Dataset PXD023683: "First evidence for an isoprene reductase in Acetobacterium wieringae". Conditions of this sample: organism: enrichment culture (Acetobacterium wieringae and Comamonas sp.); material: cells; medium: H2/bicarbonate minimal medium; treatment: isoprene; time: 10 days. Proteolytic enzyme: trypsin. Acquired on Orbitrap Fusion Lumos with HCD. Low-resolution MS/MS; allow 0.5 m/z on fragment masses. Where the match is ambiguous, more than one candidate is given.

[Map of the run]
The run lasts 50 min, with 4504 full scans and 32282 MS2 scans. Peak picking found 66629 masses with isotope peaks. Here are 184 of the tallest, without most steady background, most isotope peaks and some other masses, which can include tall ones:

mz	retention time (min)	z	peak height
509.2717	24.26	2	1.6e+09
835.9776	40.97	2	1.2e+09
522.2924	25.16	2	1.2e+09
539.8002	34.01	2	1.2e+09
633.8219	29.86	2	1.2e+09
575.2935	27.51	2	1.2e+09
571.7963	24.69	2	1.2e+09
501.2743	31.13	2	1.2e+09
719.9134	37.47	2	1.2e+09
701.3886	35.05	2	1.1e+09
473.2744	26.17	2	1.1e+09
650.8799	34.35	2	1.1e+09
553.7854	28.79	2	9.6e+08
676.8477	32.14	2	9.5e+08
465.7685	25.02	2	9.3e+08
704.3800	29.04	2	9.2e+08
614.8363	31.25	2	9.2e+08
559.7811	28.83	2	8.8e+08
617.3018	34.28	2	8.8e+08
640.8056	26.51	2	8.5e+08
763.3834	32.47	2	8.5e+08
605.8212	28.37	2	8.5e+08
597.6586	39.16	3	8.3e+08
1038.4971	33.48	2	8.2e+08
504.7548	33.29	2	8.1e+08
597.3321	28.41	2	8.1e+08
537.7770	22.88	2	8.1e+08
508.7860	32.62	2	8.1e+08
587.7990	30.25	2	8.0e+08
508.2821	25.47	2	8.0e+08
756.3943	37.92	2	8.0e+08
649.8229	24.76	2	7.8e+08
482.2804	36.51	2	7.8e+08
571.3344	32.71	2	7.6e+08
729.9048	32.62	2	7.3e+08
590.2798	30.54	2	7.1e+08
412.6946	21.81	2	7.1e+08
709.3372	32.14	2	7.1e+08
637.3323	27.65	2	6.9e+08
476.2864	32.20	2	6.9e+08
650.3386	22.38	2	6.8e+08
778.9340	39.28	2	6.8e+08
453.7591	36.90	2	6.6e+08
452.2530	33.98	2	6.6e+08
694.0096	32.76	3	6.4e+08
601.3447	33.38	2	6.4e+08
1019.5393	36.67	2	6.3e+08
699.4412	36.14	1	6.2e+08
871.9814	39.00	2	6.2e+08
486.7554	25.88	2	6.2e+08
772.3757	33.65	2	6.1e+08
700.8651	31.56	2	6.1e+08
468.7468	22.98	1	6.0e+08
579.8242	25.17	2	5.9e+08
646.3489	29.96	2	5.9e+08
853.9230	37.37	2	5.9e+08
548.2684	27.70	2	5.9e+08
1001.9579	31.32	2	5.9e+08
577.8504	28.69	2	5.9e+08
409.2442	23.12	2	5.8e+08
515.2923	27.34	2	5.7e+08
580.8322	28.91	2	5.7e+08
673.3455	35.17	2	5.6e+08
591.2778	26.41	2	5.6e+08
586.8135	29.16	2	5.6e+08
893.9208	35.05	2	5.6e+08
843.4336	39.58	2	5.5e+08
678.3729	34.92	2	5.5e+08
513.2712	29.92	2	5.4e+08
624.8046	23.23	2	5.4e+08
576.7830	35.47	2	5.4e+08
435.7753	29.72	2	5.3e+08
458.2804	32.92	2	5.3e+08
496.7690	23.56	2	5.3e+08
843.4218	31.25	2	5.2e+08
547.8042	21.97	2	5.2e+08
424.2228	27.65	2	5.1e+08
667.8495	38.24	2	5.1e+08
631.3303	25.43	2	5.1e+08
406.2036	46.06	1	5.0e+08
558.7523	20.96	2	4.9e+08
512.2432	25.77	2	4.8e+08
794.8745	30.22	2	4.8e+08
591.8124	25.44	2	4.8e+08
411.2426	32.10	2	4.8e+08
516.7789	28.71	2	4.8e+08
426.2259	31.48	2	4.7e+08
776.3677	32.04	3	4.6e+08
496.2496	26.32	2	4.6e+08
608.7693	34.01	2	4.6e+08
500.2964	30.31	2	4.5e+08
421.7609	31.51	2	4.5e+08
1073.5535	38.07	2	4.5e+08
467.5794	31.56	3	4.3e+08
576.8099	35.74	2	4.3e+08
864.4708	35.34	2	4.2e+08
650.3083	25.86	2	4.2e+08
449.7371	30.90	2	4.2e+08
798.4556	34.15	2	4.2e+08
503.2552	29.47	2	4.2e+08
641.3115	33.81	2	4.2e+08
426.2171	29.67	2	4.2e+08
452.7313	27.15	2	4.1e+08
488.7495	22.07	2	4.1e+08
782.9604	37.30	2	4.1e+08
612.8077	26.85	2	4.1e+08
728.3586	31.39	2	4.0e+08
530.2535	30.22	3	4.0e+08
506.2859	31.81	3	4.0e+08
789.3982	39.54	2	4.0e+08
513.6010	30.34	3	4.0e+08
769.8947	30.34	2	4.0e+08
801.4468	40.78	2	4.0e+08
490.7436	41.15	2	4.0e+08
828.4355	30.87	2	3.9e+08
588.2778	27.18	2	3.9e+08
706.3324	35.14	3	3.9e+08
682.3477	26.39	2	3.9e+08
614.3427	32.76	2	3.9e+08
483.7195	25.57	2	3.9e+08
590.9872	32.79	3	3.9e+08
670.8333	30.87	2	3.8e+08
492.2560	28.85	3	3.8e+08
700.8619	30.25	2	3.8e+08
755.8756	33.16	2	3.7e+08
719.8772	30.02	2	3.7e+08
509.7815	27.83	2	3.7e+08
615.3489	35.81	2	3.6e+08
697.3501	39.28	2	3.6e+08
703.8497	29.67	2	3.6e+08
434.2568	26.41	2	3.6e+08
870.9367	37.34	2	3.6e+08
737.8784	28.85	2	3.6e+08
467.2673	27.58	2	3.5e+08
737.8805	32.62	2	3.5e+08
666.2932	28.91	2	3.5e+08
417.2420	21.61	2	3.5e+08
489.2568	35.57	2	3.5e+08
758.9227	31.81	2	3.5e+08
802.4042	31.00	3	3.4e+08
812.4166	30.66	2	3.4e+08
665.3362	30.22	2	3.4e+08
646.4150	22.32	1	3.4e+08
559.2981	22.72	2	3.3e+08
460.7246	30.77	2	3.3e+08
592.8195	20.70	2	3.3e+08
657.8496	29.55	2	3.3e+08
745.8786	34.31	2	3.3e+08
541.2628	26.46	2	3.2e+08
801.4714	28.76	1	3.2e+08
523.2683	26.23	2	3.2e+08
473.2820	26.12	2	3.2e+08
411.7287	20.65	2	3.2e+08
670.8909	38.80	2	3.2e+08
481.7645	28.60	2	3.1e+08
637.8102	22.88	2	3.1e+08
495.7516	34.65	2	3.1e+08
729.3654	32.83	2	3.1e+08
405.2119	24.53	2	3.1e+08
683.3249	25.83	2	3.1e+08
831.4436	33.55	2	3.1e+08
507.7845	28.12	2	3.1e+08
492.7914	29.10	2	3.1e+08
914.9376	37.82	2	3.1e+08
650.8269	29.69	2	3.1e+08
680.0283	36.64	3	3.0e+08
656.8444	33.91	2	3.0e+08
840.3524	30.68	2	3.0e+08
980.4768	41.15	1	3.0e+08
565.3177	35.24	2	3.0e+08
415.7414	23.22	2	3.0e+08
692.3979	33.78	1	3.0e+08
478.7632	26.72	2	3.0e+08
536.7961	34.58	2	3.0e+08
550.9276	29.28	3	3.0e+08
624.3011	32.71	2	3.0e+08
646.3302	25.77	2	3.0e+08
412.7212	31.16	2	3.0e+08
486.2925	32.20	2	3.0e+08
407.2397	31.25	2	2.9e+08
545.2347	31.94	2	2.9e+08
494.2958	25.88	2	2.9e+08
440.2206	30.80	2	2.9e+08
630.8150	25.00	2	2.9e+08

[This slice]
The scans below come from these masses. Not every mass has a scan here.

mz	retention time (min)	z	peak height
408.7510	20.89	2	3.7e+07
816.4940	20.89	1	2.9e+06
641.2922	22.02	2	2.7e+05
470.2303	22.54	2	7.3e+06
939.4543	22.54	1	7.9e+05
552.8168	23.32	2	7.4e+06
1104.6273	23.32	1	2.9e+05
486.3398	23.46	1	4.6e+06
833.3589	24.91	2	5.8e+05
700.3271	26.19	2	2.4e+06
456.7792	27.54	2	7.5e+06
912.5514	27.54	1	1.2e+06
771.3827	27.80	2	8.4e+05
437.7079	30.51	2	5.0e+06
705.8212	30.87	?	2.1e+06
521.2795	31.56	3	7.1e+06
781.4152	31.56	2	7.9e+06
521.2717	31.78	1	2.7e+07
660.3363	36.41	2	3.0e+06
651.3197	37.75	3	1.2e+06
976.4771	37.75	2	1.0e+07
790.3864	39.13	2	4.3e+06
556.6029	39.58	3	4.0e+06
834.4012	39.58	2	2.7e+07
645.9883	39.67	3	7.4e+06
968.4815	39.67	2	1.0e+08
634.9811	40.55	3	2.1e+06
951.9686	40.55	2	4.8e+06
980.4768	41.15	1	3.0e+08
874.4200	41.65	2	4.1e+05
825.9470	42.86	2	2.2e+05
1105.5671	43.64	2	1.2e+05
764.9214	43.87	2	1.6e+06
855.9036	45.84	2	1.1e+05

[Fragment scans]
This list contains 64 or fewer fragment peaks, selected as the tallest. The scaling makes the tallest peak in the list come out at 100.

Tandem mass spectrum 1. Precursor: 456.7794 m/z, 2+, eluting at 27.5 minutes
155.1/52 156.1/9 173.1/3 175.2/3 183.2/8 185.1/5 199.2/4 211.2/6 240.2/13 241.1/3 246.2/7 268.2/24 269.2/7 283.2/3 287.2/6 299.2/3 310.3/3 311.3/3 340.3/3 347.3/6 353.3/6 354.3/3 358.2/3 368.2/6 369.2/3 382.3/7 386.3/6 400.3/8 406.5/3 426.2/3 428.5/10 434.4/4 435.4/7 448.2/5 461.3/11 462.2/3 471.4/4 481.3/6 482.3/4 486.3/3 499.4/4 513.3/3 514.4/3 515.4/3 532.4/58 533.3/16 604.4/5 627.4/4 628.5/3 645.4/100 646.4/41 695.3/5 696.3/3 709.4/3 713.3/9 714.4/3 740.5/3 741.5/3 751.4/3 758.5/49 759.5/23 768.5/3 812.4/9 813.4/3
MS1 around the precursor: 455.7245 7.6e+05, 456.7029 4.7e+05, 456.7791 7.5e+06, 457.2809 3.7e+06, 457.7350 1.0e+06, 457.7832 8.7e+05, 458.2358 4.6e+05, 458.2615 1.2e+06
Interpreted peaks:
155.1  b2
240.2  a3
246.2  y2
268.2  b3
347.3  y3
428.5  y8^2+
434.4  b5-H2O
461.3  y4
462.2  y4 iso1
514.4  y5-H2O
532.4  y5
533.3  y5 iso1
627.4  y6-H2O
645.4  y6
646.4  y6 iso1
758.5  y7
759.5  y7 iso1
Top candidate: GPIIANTVK 0.99

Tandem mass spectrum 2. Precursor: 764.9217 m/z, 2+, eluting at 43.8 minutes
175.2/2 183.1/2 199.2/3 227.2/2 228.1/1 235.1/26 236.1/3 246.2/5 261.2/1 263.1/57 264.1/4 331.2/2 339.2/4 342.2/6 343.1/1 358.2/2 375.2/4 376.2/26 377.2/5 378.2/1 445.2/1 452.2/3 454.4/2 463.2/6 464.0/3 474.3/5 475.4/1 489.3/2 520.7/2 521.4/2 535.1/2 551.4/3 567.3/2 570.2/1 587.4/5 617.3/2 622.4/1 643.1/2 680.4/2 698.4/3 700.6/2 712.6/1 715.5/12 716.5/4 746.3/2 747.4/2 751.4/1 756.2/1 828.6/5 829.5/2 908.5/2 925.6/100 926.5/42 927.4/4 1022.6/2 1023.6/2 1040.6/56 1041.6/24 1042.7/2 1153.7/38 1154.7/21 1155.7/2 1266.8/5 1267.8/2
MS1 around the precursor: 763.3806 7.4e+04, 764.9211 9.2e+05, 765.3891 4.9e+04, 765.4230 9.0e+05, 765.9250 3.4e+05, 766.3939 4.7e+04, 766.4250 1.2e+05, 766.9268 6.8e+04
Interpreted peaks:
175.2  y1
235.1  a2
246.2  y2
263.1  b2
375.2  y3
376.2  b3
377.2  b3 iso1
463.2  y8^2+
474.3  y4
475.4  y4 iso1
489.3  b4
587.4  y5
715.5  y6
716.5  y6 iso1
828.6  y7
829.5  y7 iso1
908.5  y8-NH3
925.6  y8
926.5  y8 iso1
1040.6  y9
1041.6  y9 iso1
1153.7  y10
1154.7  b10
1155.7  b10 iso1
1266.8  y11
1267.8  y11 iso1
Top candidate: DFIIDPIQIVEAR 0.99

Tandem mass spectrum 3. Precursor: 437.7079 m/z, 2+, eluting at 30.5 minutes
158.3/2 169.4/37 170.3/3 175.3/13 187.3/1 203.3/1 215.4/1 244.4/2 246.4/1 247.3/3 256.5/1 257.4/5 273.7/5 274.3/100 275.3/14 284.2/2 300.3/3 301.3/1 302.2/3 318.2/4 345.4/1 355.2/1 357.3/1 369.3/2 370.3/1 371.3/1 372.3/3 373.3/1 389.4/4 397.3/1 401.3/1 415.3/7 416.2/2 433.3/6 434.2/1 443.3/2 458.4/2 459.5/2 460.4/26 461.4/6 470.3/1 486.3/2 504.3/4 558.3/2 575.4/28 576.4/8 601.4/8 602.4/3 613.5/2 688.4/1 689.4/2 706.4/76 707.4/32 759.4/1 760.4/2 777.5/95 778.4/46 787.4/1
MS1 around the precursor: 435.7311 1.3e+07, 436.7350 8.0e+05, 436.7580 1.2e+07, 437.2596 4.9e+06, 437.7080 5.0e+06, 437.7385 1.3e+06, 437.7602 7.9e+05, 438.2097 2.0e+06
Interpreted peaks:
169.4  b2
175.3  y1
274.3  y2
300.3  b3
372.3  y3-NH3
389.4  y3
415.3  b4
416.2  b4 iso1
458.4  a5
460.4  y4
461.4  y4 iso1
486.3  b5
558.3  y5-NH3
575.4  y5
576.4  y5 iso1
601.4  b6
602.4  b6 iso1
706.4  y6
707.4  y6 iso1
760.4  y7-NH3
777.5  y7
778.4  y7 iso1
Top candidate: PAMDADVR 0.99

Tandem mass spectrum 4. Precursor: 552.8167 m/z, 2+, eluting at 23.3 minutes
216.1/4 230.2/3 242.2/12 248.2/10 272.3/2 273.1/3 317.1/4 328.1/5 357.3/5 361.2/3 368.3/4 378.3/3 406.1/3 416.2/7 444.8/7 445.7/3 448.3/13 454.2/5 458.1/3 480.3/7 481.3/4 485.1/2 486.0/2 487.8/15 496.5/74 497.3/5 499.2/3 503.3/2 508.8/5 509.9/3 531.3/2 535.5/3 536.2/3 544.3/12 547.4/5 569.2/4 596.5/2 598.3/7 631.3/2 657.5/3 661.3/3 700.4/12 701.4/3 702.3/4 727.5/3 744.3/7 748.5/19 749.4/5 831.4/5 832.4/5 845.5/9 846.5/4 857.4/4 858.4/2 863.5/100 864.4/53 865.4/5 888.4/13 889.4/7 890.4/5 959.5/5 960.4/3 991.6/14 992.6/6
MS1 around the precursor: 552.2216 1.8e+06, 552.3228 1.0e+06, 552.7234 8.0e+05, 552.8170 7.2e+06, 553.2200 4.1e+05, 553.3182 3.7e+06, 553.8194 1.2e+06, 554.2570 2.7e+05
Interpreted peaks:
230.2  y2-H2O
242.2  b2
248.2  y2
357.3  b3
361.2  y3
416.2  a4
448.3  y4
496.5  y9^2+
547.4  y5
657.5  b6
727.5  b7-NH3
748.5  y7
749.4  y7 iso1
845.5  y8-H2O
857.4  b8
858.4  b8 iso1
863.5  y8
864.4  y8 iso1
991.6  y9
992.6  y9 iso1
Top candidate: IKDSNVSITK 0.99

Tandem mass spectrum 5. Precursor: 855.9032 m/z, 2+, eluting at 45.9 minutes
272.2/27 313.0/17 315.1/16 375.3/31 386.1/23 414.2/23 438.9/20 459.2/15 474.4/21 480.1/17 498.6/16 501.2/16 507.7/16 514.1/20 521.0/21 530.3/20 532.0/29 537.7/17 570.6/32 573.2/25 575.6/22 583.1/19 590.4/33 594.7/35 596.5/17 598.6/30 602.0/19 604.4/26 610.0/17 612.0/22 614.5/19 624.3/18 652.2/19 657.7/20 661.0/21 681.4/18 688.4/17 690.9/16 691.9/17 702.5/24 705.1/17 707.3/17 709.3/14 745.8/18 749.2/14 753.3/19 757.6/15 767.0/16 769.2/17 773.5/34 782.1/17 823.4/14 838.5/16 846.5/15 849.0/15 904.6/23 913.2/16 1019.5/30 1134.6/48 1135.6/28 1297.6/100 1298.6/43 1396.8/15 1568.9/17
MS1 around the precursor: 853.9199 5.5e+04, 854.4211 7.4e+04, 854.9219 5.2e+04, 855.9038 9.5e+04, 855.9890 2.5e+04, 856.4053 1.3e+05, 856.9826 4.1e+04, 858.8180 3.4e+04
Interpreted peaks:
315.1  b3
375.3  y3
386.1  a4
414.2  b4
474.4  y4
702.5  y6
773.5  y7
904.6  y8
1019.5  y9
1134.6  y10
1135.6  y10 iso1
1297.6  y11
1298.6  y11 iso1
1396.8  y12
1568.9  y14
Top candidate: (carb)-VGDVYDDMAEVVLSR 0.85

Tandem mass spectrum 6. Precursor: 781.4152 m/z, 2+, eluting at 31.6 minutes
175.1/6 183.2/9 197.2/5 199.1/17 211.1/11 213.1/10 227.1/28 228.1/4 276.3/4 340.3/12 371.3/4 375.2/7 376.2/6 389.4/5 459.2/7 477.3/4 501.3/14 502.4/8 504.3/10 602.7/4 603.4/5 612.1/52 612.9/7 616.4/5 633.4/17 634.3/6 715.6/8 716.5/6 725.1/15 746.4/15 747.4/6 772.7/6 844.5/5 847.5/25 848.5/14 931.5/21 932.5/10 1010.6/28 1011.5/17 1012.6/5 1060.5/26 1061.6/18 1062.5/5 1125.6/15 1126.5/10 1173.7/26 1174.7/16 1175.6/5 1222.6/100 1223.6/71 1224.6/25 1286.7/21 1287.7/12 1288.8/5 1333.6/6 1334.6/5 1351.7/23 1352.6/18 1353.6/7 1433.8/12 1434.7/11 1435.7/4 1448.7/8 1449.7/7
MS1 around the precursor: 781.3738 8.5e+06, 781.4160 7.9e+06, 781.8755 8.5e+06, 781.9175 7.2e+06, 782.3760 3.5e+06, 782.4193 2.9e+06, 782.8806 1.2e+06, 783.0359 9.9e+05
Interpreted peaks:
175.1  y1
276.3  b2
371.3  b3-H2O
389.4  b3
501.3  y4
502.4  b4
603.4  a5
616.4  y5
715.6  y6
844.5  y7
847.5  b7
848.5  b7 iso1
931.5  y8
932.5  y8 iso1
1060.5  y9
1173.7  y10
1174.7  y10 iso1
1286.7  y11
1287.7  y11 iso1
1433.8  y12
1434.7  y12 iso1
Top candidate: KFLLESEVDQTPR 0.99

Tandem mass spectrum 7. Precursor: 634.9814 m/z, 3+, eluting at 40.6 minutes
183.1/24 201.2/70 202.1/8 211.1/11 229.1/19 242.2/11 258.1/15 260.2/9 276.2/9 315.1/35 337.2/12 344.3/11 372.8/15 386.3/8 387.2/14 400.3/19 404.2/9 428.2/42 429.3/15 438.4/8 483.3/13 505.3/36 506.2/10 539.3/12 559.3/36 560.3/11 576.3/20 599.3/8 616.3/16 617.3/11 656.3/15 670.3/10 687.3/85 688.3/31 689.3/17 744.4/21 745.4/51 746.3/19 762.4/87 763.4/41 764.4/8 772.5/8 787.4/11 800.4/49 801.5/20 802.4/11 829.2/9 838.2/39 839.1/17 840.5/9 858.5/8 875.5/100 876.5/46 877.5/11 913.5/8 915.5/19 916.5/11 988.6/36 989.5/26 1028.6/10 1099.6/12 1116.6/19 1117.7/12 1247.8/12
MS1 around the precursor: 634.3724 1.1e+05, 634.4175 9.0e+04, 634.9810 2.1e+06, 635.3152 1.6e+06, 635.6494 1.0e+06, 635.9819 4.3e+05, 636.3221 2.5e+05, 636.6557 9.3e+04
Interpreted peaks:
201.2  a2
211.1  b2-H2O
229.1  b2
258.1  y2-H2O
276.2  y2
386.3  y3-H2O
387.2  y3-NH3
404.2  y3
438.4  y7^2+
505.3  y4
506.2  y4 iso1
559.3  y9^2+
616.3  y5-H2O
656.3  b6
744.4  y6-H2O
745.4  y6-NH3
746.3  y6-NH3 iso1
762.4  y6
763.4  y6 iso1
787.4  b7
838.2  y14^2+
858.5  y7-NH3
875.5  y7
876.5  y7 iso1
915.5  b8
916.5  b8 iso1
988.6  y8
989.5  y8 iso1
1028.6  b9
1099.6  y9-NH3
1116.6  y9
1117.7  y9 iso1
1247.8  y10
Top candidate: EVPGC(cam)LMQILQETQEK 0.99

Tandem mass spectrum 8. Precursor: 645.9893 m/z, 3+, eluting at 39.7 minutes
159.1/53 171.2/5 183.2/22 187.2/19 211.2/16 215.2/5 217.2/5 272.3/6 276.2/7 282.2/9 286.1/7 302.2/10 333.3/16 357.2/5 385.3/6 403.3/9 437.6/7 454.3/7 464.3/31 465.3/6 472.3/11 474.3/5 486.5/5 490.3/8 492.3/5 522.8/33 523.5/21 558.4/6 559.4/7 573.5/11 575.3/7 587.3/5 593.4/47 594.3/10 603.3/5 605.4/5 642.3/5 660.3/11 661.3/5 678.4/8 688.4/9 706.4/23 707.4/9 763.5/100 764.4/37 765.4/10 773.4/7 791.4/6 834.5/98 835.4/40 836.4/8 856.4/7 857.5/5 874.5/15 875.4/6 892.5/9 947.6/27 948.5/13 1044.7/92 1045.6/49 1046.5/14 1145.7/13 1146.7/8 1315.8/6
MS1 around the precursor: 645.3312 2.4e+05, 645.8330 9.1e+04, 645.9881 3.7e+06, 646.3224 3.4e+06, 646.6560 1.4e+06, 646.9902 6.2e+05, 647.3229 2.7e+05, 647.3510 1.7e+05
Interpreted peaks:
159.1  a2
187.2  b2
276.2  y2
302.2  b3
333.3  y3
385.3  b4-H2O
403.3  b4
464.3  y4
472.3  b5-H2O
474.3  y9^2+
486.5  b10-H2O^2+
490.3  b5
522.8  y10^2+
573.5  y11^2+
575.3  y5-H2O
587.3  b12^2+
593.4  y5
594.3  y5 iso1
603.3  b6-H2O
660.3  b7-H2O
661.3  b7-H2O iso1
678.4  b7
688.4  y6-H2O
706.4  y6
707.4  y6 iso1
763.5  y7
764.4  y7 iso1
773.4  b8-H2O
791.4  b8
834.5  y8
835.4  y8 iso1
874.5  b9-H2O
892.5  b9
947.6  y9
948.5  y9 iso1
1044.7  y10
1045.6  y10 iso1
1145.7  y11
1146.7  y11 iso1
1315.8  y13
Top candidate: SVDTSMGLTPLAGLEMGTR 0.99

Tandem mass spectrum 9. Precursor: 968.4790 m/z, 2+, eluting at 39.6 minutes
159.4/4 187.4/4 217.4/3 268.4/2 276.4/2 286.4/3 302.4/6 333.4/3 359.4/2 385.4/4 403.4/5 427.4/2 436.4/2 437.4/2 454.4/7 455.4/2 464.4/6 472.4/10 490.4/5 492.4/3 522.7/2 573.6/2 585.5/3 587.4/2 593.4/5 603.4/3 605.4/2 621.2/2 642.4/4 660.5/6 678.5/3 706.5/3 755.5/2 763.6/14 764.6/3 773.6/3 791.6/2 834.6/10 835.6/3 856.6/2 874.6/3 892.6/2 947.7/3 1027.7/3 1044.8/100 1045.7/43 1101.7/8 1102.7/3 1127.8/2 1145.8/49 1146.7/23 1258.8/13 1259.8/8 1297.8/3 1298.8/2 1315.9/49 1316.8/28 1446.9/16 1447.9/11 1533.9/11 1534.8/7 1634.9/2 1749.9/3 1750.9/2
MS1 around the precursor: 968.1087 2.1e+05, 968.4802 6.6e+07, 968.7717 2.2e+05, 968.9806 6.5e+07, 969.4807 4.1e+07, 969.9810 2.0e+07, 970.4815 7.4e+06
Same neutral mass as scan 8, at another charge and at about the same time. Shared peaks include that scan's y6, y7, y8, y9, y10, y11, y11^2+ and y13.
Interpreted peaks:
159.4  a2
187.4  b2
276.4  y2
302.4  b3
333.4  y3
385.4  b4-H2O
403.4  b4
464.4  y4
472.4  b5-H2O
490.4  b5
573.6  y11^2+
603.4  b6-H2O
660.5  b7-H2O
678.5  b7
706.5  y6
763.6  y7
764.6  y7 iso1
773.6  b8-H2O
791.6  b8
834.6  y8
835.6  y8 iso1
874.6  b9-H2O
892.6  b9
947.7  y9
1027.7  y10-NH3
1044.8  y10
1045.7  y10 iso1
1102.7  b11
1127.8  y11-H2O
1145.8  y11
1146.7  y11 iso1
1258.8  y12
1259.8  y12 iso1
1297.8  y13-H2O
1315.9  y13
1316.8  y13 iso1
1446.9  y14
1447.9  y14 iso1
1533.9  y15
1534.8  y15 iso1
1634.9  y16
1749.9  y17
1750.9  y17 iso1
Top candidate: SVDTSMGLTPLAGLEMGTR 0.99

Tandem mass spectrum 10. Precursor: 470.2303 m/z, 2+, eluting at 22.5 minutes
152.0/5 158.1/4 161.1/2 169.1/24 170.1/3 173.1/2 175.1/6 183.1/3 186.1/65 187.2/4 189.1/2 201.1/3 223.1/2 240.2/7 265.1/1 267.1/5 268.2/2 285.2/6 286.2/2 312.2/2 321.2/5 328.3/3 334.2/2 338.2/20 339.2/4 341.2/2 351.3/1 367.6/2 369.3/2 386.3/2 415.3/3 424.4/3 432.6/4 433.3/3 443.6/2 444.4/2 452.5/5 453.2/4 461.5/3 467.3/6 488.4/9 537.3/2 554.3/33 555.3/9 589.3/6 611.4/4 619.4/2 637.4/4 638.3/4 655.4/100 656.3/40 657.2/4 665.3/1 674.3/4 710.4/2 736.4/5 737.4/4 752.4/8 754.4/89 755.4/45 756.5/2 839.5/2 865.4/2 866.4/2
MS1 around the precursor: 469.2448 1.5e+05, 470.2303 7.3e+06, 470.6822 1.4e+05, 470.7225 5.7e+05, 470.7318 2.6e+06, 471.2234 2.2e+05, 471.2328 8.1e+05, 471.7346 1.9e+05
Interpreted peaks:
169.1  b2-NH3
175.1  y1
186.1  b2
267.1  b3-H2O
285.2  b3
321.2  y2-NH3
328.3  y5^2+
338.2  y2
386.3  b4
467.3  y3
537.3  y4-NH3
554.3  y4
555.3  y4 iso1
637.4  y5-H2O
638.3  y5-NH3
655.4  y5
656.3  y5 iso1
736.4  y6-H2O
754.4  y6
755.4  y6 iso1
865.4  y7-NH3
Top candidate: GQVTSEYR 0.99

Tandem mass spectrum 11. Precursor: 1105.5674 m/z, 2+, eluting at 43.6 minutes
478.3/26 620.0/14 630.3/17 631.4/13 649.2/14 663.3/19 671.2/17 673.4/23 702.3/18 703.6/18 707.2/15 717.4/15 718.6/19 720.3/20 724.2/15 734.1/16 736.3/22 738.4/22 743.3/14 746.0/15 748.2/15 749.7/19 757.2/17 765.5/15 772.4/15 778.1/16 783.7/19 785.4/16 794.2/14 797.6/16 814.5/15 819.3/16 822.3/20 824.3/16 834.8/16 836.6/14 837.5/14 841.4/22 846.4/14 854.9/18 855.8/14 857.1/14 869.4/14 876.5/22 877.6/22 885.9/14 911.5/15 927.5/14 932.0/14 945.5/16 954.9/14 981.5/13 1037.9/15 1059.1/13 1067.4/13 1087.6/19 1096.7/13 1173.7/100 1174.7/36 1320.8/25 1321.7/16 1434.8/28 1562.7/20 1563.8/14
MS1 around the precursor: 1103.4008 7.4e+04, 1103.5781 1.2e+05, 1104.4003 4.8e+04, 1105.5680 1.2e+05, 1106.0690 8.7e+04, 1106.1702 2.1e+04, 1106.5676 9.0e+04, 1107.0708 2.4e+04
Interpreted peaks:
478.3  y4
630.3  b7-H2O
876.5  y8
1096.7  p-H2O^2+
1173.7  y11
1174.7  y11 iso1
1320.8  y12
1321.7  y12 iso1
1434.8  y13
1562.7  y14
1563.8  y14 iso1
Top candidate: EAGFSGVQNFPTVGLIDGVFR 0.80

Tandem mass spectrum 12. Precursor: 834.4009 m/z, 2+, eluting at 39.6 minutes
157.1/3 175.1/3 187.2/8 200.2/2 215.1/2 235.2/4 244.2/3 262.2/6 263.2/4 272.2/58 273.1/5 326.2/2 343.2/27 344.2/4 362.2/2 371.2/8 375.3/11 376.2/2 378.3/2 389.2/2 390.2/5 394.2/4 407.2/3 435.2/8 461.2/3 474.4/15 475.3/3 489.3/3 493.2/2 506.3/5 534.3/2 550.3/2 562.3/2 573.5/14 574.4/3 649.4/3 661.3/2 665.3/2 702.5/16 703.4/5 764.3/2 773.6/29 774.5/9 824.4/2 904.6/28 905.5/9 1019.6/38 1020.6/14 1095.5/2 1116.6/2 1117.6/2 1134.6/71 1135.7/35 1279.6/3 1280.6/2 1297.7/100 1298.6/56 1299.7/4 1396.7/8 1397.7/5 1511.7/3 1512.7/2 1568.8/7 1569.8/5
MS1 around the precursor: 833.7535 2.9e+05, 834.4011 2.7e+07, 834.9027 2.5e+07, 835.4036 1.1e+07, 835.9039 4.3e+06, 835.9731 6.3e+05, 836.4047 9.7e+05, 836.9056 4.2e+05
Compared with scan 5, this peptide measures about 43.00 Da lighter. The peaks in common include that scan's y6, y7, y8, y9, y10, y11, y12 and y14. Moved by the same mass: scan 5's b3 to 272.2, b4 to 371.2.
Interpreted peaks:
175.1  y1
262.2  y2
272.2  b3
343.2  a4
371.2  b4
375.3  y3
376.2  y3 iso1
474.4  y4
475.3  y4 iso1
506.3  a5
534.3  b5
573.5  y5
574.4  y5 iso1
702.5  y6
703.4  y6 iso1
764.3  b7
773.6  y7
774.5  y7 iso1
904.6  y8
905.5  y8 iso1
1019.6  y9
1020.6  y9 iso1
1095.5  b10
1116.6  y10-H2O
1134.6  y10
1135.7  y10 iso1
1279.6  y11-H2O
1297.7  y11
1298.6  y11 iso1
1396.7  y12
1397.7  y12 iso1
1511.7  y13
1512.7  y13 iso1
1568.8  y14
1569.8  y14 iso1
Top candidate: VGDVYDDMAEVVLSR 0.99

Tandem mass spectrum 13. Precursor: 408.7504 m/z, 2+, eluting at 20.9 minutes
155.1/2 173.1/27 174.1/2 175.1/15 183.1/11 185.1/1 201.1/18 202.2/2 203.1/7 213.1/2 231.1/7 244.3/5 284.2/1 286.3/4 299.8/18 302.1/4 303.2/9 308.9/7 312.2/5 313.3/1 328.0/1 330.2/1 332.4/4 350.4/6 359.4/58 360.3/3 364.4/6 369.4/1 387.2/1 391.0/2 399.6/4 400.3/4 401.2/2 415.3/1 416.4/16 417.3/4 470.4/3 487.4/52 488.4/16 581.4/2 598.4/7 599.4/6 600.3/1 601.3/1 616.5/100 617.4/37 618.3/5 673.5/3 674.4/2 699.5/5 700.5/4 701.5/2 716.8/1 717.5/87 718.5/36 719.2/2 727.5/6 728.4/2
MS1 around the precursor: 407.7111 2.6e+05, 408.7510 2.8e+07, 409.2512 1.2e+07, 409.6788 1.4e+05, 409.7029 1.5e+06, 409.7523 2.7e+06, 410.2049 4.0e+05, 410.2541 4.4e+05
Interpreted peaks:
173.1  a2
175.1  y1
183.1  b2-H2O
201.1  b2
244.3  y4^2+
286.3  y2-NH3
299.8  y5-H2O^2+
302.1  a3
303.2  y2
312.2  b3-H2O
359.4  y6^2+
401.2  b4
416.4  y3
417.3  y3 iso1
470.4  y4-NH3
487.4  y4
488.4  y4 iso1
598.4  y5-H2O
616.5  y5
617.4  y5 iso1
699.5  y6-H2O
717.5  y6
718.5  y6 iso1
Top candidate: VTEAIKR 0.95

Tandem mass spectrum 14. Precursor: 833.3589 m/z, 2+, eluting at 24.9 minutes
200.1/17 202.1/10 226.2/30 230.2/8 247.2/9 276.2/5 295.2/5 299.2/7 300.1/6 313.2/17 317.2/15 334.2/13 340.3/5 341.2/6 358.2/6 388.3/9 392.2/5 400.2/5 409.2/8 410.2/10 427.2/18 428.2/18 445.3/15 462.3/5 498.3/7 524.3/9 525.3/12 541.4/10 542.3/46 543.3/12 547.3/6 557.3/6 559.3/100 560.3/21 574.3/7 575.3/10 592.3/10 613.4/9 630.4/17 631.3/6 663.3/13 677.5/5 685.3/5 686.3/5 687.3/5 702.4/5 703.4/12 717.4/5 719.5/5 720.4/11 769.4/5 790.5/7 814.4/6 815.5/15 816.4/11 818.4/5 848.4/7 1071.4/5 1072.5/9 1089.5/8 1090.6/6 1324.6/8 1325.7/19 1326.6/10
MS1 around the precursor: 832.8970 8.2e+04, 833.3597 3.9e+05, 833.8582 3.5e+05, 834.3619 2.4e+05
Interpreted peaks:
230.2  y2-NH3
247.2  y2
299.2  b3-H2O
317.2  b3
334.2  y3
388.3  b4
427.2  b5-H2O
445.3  b5
462.3  y4
541.4  y5-H2O
542.3  y5-NH3
543.3  y5-NH3 iso1
559.3  y5
560.3  y5 iso1
574.3  b6-H2O
575.3  b6-NH3
592.3  b6
613.4  y6-NH3
630.4  y6
631.3  y6 iso1
702.4  b7-H2O
703.4  b7-NH3
717.4  y7
720.4  b7
818.4  y8
848.4  b8
1089.5  b11-H2O
Top candidate: DSNAGFQQTSAPQSNN 0.99

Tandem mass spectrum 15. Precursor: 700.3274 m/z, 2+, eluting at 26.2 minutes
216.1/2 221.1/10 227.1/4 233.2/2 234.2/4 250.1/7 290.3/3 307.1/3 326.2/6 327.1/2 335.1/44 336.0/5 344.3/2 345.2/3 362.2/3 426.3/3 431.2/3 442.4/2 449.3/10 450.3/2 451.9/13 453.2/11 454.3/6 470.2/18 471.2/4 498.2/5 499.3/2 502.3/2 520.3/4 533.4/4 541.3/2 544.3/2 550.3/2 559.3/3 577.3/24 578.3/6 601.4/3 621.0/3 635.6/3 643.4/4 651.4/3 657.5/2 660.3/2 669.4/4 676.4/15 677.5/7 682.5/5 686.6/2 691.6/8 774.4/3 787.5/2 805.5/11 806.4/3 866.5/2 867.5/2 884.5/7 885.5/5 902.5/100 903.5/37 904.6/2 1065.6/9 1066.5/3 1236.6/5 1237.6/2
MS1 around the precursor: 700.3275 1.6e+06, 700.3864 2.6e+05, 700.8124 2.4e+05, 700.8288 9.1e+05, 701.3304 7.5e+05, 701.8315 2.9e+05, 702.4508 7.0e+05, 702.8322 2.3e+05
Interpreted peaks:
216.1  y2-H2O
221.1  b2
234.2  y2
307.1  a3
335.1  b3
344.3  y3-H2O
345.2  y3-NH3
362.2  y3
431.2  y4-H2O
449.3  y4
450.3  y4 iso1
451.9  y9^2+
470.2  a4
498.2  b4
499.3  b4 iso1
502.3  y5-H2O
520.3  y5
533.4  y10^2+
559.3  y6-H2O
577.3  y6
676.4  y7
677.5  y7 iso1
787.5  y8-H2O
805.5  y8
884.5  y9-H2O
902.5  y9
903.5  y9 iso1
1065.6  y10
1066.5  y10 iso1
Top candidate: YGNYPEVGASQSK 0.99

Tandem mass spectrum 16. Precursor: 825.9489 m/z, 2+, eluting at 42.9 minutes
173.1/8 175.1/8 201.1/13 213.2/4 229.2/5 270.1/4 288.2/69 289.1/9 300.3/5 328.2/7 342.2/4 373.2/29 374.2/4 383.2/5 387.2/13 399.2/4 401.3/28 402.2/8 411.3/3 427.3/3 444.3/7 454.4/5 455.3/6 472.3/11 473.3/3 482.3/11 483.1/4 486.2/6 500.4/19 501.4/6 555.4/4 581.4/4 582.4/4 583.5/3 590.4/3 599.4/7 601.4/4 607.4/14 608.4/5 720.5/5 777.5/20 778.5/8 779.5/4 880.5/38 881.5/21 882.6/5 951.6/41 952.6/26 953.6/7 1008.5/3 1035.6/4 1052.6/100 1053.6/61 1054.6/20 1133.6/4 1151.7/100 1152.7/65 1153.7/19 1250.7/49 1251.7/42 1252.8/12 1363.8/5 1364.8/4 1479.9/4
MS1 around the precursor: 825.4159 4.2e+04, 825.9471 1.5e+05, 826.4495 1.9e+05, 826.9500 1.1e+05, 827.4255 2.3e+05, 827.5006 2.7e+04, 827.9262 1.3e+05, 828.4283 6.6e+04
Interpreted peaks:
173.1  b2
175.1  y1
270.1  b3-H2O
288.2  b3
373.2  a4
383.2  b4-H2O
387.2  y3
401.3  b4
402.2  b4 iso1
427.3  y4-NH3
444.3  y4
472.3  a5
482.3  b5-H2O
483.1  b5-H2O iso1
500.4  b5
501.4  b5 iso1
581.4  b6-H2O
590.4  y5-NH3
599.4  b6
607.4  y5
608.4  y5 iso1
720.5  y6
777.5  y7
778.5  y7 iso1
880.5  y8
881.5  y8 iso1
951.6  y9
952.6  y9 iso1
1035.6  y10-NH3
1052.6  y10
1053.6  y10 iso1
1133.6  y11-H2O
1151.7  y11
1152.7  y11 iso1
1250.7  y12
1251.7  y12 iso1
1363.8  y13
1364.8  y13 iso1
Top candidate: TADIVVTACGIYGLVR 0.99

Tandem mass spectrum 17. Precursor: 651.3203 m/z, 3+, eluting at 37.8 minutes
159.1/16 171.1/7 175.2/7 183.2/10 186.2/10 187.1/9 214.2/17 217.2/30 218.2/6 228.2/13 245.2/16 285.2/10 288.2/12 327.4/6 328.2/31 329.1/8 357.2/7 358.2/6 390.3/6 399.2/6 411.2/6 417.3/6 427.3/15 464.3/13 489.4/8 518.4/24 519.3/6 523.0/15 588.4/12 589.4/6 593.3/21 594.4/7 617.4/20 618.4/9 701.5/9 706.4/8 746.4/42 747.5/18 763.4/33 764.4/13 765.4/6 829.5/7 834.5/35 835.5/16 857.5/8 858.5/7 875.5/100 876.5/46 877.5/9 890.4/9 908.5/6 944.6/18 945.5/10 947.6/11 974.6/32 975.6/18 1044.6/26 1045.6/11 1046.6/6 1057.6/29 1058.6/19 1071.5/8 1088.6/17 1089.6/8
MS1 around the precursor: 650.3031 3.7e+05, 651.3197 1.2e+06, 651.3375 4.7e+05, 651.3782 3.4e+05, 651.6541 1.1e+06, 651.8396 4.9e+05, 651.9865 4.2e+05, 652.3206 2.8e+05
Relative to scan 8, this peptide measures about 15.99 Da heavier. The peaks in common include that scan's y4, y5, y6, y7, y8, y9, y10 and y10^2+. Shifted by that mass: scan 8's b9 to 908.5.
Interpreted peaks:
159.1  a2
175.2  y1
464.3  y4
523.0  y10^2+
593.3  y5
594.4  y5 iso1
706.4  y6
746.4  y7-NH3
747.5  y7-NH3 iso1
763.4  y7
764.4  y7 iso1
834.5  y8
835.5  y8 iso1
890.4  b9-H2O
908.5  b9
947.6  y9
1044.6  y10
1045.6  y10 iso1
Top candidate: SVDTSM(ox)GLTPLAGLEMGTR 0.99

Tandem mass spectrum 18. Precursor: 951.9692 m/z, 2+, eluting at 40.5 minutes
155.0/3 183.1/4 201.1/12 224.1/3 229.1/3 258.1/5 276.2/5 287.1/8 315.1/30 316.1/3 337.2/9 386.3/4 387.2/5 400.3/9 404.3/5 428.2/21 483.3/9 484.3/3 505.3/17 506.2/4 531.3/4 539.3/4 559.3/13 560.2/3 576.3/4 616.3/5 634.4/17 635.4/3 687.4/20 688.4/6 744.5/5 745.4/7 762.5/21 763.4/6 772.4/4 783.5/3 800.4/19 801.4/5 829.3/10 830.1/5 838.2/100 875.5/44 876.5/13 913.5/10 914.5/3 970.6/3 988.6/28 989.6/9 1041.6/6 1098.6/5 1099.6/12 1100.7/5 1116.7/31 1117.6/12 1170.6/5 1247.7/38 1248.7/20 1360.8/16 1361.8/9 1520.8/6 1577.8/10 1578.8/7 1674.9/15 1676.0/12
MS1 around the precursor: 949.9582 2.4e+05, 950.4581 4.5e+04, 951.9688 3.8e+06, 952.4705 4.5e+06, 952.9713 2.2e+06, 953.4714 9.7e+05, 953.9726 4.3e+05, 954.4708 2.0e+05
The same neutral mass as scan 7, in a different charge state and at about the same time. The peaks in common include scan 7's y4, y6, y7, y8, y9, y9^2+, y10 and y14^2+.
Interpreted peaks:
201.1  a2
229.1  b2
258.1  y2-H2O
276.2  y2
386.3  y3-H2O
387.2  y3-NH3
404.3  y3
505.3  y4
506.2  y4 iso1
559.3  y9^2+
616.3  y5-H2O
634.4  y5
635.4  y5 iso1
744.5  y6-H2O
745.4  y6-NH3
762.5  y6
763.4  y6 iso1
838.2  y14^2+
875.5  y7
876.5  y7 iso1
970.6  y8-H2O
988.6  y8
989.6  y8 iso1
1098.6  y9-H2O
1099.6  y9-NH3
1100.7  y9-NH3 iso1
1116.7  y9
1117.6  y9 iso1
1247.7  y10
1248.7  y10 iso1
1360.8  y11
1361.8  y11 iso1
1520.8  y12
1577.8  y13
1578.8  y13 iso1
1674.9  y14
1676.0  y14 iso1
Top candidate: EVPGC(cam)LMQILQETQEK 0.99

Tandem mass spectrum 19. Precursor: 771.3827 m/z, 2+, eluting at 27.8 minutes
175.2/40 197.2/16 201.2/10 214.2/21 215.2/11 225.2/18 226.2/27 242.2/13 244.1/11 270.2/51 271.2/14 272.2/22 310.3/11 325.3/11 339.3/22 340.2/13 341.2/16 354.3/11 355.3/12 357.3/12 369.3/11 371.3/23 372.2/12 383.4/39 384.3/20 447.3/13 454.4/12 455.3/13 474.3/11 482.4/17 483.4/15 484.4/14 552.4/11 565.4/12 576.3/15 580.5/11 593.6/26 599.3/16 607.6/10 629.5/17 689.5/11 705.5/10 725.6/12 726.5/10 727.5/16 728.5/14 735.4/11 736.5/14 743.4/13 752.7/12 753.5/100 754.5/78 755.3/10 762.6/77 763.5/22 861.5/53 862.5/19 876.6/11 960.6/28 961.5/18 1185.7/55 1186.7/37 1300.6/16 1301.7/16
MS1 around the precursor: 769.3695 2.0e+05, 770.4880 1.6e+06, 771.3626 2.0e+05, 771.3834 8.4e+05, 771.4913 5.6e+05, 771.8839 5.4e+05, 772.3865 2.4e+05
Interpreted peaks:
214.2  a2
225.2  b2-NH3
242.2  b2
310.3  y2
339.3  b3-H2O
357.3  b3
447.3  y3
454.4  b4
565.4  b5-NH3
576.3  y4
593.6  y10^2+
705.5  y5
762.6  p-H2O^2+
861.5  y7
862.5  y7 iso1
960.6  y8
961.5  y8 iso1
1185.7  y10
1186.7  y10 iso1
1300.6  y11
1301.7  y11 iso1
Top candidate: QLDPQVVGEEHYK 0.99

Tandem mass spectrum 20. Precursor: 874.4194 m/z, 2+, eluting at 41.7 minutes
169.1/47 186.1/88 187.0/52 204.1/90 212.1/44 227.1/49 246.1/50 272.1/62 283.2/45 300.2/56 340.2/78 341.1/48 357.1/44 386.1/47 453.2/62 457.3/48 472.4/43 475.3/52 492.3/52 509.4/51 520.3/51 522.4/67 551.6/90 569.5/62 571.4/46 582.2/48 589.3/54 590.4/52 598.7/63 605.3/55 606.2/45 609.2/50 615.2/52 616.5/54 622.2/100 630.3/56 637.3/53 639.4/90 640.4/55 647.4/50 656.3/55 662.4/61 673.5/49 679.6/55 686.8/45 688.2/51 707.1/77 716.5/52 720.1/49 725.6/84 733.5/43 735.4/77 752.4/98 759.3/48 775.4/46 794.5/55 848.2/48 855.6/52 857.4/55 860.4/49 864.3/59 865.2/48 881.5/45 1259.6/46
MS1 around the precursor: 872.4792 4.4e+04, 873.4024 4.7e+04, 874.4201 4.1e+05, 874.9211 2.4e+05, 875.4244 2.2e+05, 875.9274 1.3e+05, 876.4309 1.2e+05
Interpreted peaks:
169.1  b2-NH3
186.1  b2
204.1  y2
272.1  a3
300.2  b3
475.3  y5
589.3  y6
639.4  b6
752.4  b7
881.5  b8
Top candidate: GQNPELIEMFNTGLAN 0.99

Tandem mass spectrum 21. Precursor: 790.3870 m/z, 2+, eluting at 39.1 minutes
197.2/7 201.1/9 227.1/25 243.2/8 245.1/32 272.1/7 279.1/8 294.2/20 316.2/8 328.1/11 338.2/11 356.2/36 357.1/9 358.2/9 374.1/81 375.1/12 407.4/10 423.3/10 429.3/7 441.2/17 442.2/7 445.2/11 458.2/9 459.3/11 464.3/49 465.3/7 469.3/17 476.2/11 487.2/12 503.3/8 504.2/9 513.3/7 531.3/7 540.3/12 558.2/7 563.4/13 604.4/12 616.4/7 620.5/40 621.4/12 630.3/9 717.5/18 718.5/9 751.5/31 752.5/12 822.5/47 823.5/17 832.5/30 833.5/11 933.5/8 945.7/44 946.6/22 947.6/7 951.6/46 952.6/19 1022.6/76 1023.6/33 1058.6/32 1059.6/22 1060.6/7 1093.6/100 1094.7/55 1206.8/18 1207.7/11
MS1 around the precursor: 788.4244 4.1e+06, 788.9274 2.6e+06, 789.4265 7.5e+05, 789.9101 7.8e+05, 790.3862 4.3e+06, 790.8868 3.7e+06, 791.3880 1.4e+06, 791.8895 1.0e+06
Interpreted peaks:
227.1  b2-H2O
245.1  b2
294.2  y2
356.2  b3-H2O
357.1  b3-H2O iso1
374.1  b3
375.1  b3 iso1
407.4  y3
459.3  a4
464.3  y4
465.3  y4 iso1
469.3  b4-H2O
476.2  y9^2+
487.2  b4
540.3  b5-H2O
558.2  b5
563.4  y5
620.5  y6
621.4  y6 iso1
751.5  y7
752.5  y7 iso1
822.5  y8
823.5  y8 iso1
933.5  y9-H2O
951.6  y9
952.6  y9 iso1
1022.6  y10
1023.6  y10 iso1
1093.6  y11
1094.7  y11 iso1
1206.8  y12
1207.7  y12 iso1
Top candidate: EDEIAAEAMGVGLFK 0.99

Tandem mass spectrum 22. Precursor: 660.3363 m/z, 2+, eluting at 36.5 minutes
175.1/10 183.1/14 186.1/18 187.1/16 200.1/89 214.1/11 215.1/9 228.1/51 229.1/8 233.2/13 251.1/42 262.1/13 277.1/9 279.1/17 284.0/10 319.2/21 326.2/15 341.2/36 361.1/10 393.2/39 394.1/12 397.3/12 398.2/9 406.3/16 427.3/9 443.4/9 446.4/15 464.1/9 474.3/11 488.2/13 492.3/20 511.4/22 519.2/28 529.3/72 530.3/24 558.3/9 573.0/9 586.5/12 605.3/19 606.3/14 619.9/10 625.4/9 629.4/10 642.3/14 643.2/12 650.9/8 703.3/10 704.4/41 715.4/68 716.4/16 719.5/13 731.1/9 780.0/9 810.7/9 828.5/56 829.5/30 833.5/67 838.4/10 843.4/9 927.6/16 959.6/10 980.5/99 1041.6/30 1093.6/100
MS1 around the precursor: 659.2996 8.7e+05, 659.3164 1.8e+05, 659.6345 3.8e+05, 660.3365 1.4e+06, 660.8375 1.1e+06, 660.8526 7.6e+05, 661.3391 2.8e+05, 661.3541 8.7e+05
Interpreted peaks:
186.1  y2-H2O
251.1  a2
279.1  b2
319.2  y3
393.2  b3
394.1  b3 iso1
474.3  b4-H2O
492.3  b4
511.4  y5-H2O
529.3  y5
530.3  y5 iso1
605.3  b5
715.4  y7
716.4  y7 iso1
828.5  y8
829.5  y8 iso1
927.6  y9
1041.6  y10
Top candidate: MFNVLGEPIDGK 0.99

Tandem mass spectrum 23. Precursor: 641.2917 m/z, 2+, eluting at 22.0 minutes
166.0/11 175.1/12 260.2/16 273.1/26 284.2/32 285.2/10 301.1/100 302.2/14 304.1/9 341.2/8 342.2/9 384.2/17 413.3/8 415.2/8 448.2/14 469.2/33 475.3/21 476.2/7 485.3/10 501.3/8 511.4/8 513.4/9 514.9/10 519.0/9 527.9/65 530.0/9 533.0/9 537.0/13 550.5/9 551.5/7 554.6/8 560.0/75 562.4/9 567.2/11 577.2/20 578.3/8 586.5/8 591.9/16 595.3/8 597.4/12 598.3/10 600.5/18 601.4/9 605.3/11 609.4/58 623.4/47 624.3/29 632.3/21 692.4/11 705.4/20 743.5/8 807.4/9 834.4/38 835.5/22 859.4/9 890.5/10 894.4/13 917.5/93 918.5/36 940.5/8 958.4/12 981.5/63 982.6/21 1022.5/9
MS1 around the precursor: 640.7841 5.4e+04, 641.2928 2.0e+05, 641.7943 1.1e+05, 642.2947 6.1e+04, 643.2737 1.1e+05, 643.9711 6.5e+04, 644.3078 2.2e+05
Interpreted peaks:
260.2  y2
273.1  a2
301.1  b2
448.2  b3
475.3  y4
476.2  y4 iso1
560.0  y9^2+
577.2  b4
578.3  b4 iso1
632.3  p-H2O^2+
705.4  y6
807.4  b6
834.4  y7
835.5  y7 iso1
894.4  b7
981.5  y8
982.6  y8 iso1
1022.5  b8
Top candidate: YHM(ox)ETESQLK 0.99

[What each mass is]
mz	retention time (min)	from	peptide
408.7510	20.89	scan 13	VTEAIKR
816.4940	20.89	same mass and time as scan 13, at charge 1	VTEAIKR
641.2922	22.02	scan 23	YHM(ox)ETESQLK
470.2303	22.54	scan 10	GQVTSEYR
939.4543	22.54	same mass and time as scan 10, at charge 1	GQVTSEYR
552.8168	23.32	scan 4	IKDSNVSITK
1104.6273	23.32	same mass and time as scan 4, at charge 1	IKDSNVSITK
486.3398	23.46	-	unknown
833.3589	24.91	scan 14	DSNAGFQQTSAPQSNN
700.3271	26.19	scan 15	YGNYPEVGASQSK
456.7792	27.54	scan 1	GPIIANTVK
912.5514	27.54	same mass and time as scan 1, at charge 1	GPIIANTVK
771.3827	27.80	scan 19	QLDPQVVGEEHYK
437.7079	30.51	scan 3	PAMDADVR
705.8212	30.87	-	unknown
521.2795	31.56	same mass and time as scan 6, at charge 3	KFLLESEVDQTPR
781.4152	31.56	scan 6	KFLLESEVDQTPR
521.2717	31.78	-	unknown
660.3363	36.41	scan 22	MFNVLGEPIDGK
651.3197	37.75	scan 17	SVDTSM(ox)GLTPLAGLEMGTR
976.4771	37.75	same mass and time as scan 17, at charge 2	SVDTSM(ox)GLTPLAGLEMGTR
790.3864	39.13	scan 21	EDEIAAEAMGVGLFK
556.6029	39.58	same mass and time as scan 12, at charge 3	VGDVYDDMAEVVLSR
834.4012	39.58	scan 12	VGDVYDDMAEVVLSR
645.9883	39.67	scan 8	SVDTSMGLTPLAGLEMGTR
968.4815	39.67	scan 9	SVDTSMGLTPLAGLEMGTR
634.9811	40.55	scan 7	EVPGC(cam)LMQILQETQEK
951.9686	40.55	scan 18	EVPGC(cam)LMQILQETQEK
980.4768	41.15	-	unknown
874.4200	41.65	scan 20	GQNPELIEMFNTGLAN
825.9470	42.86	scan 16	TADIVVTACGIYGLVR
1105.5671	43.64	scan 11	EAGFSGVQNFPTVGLIDGVFR (uncertain)
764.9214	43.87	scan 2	DFIIDPIQIVEAR
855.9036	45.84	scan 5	(carb)-VGDVYDDMAEVVLSR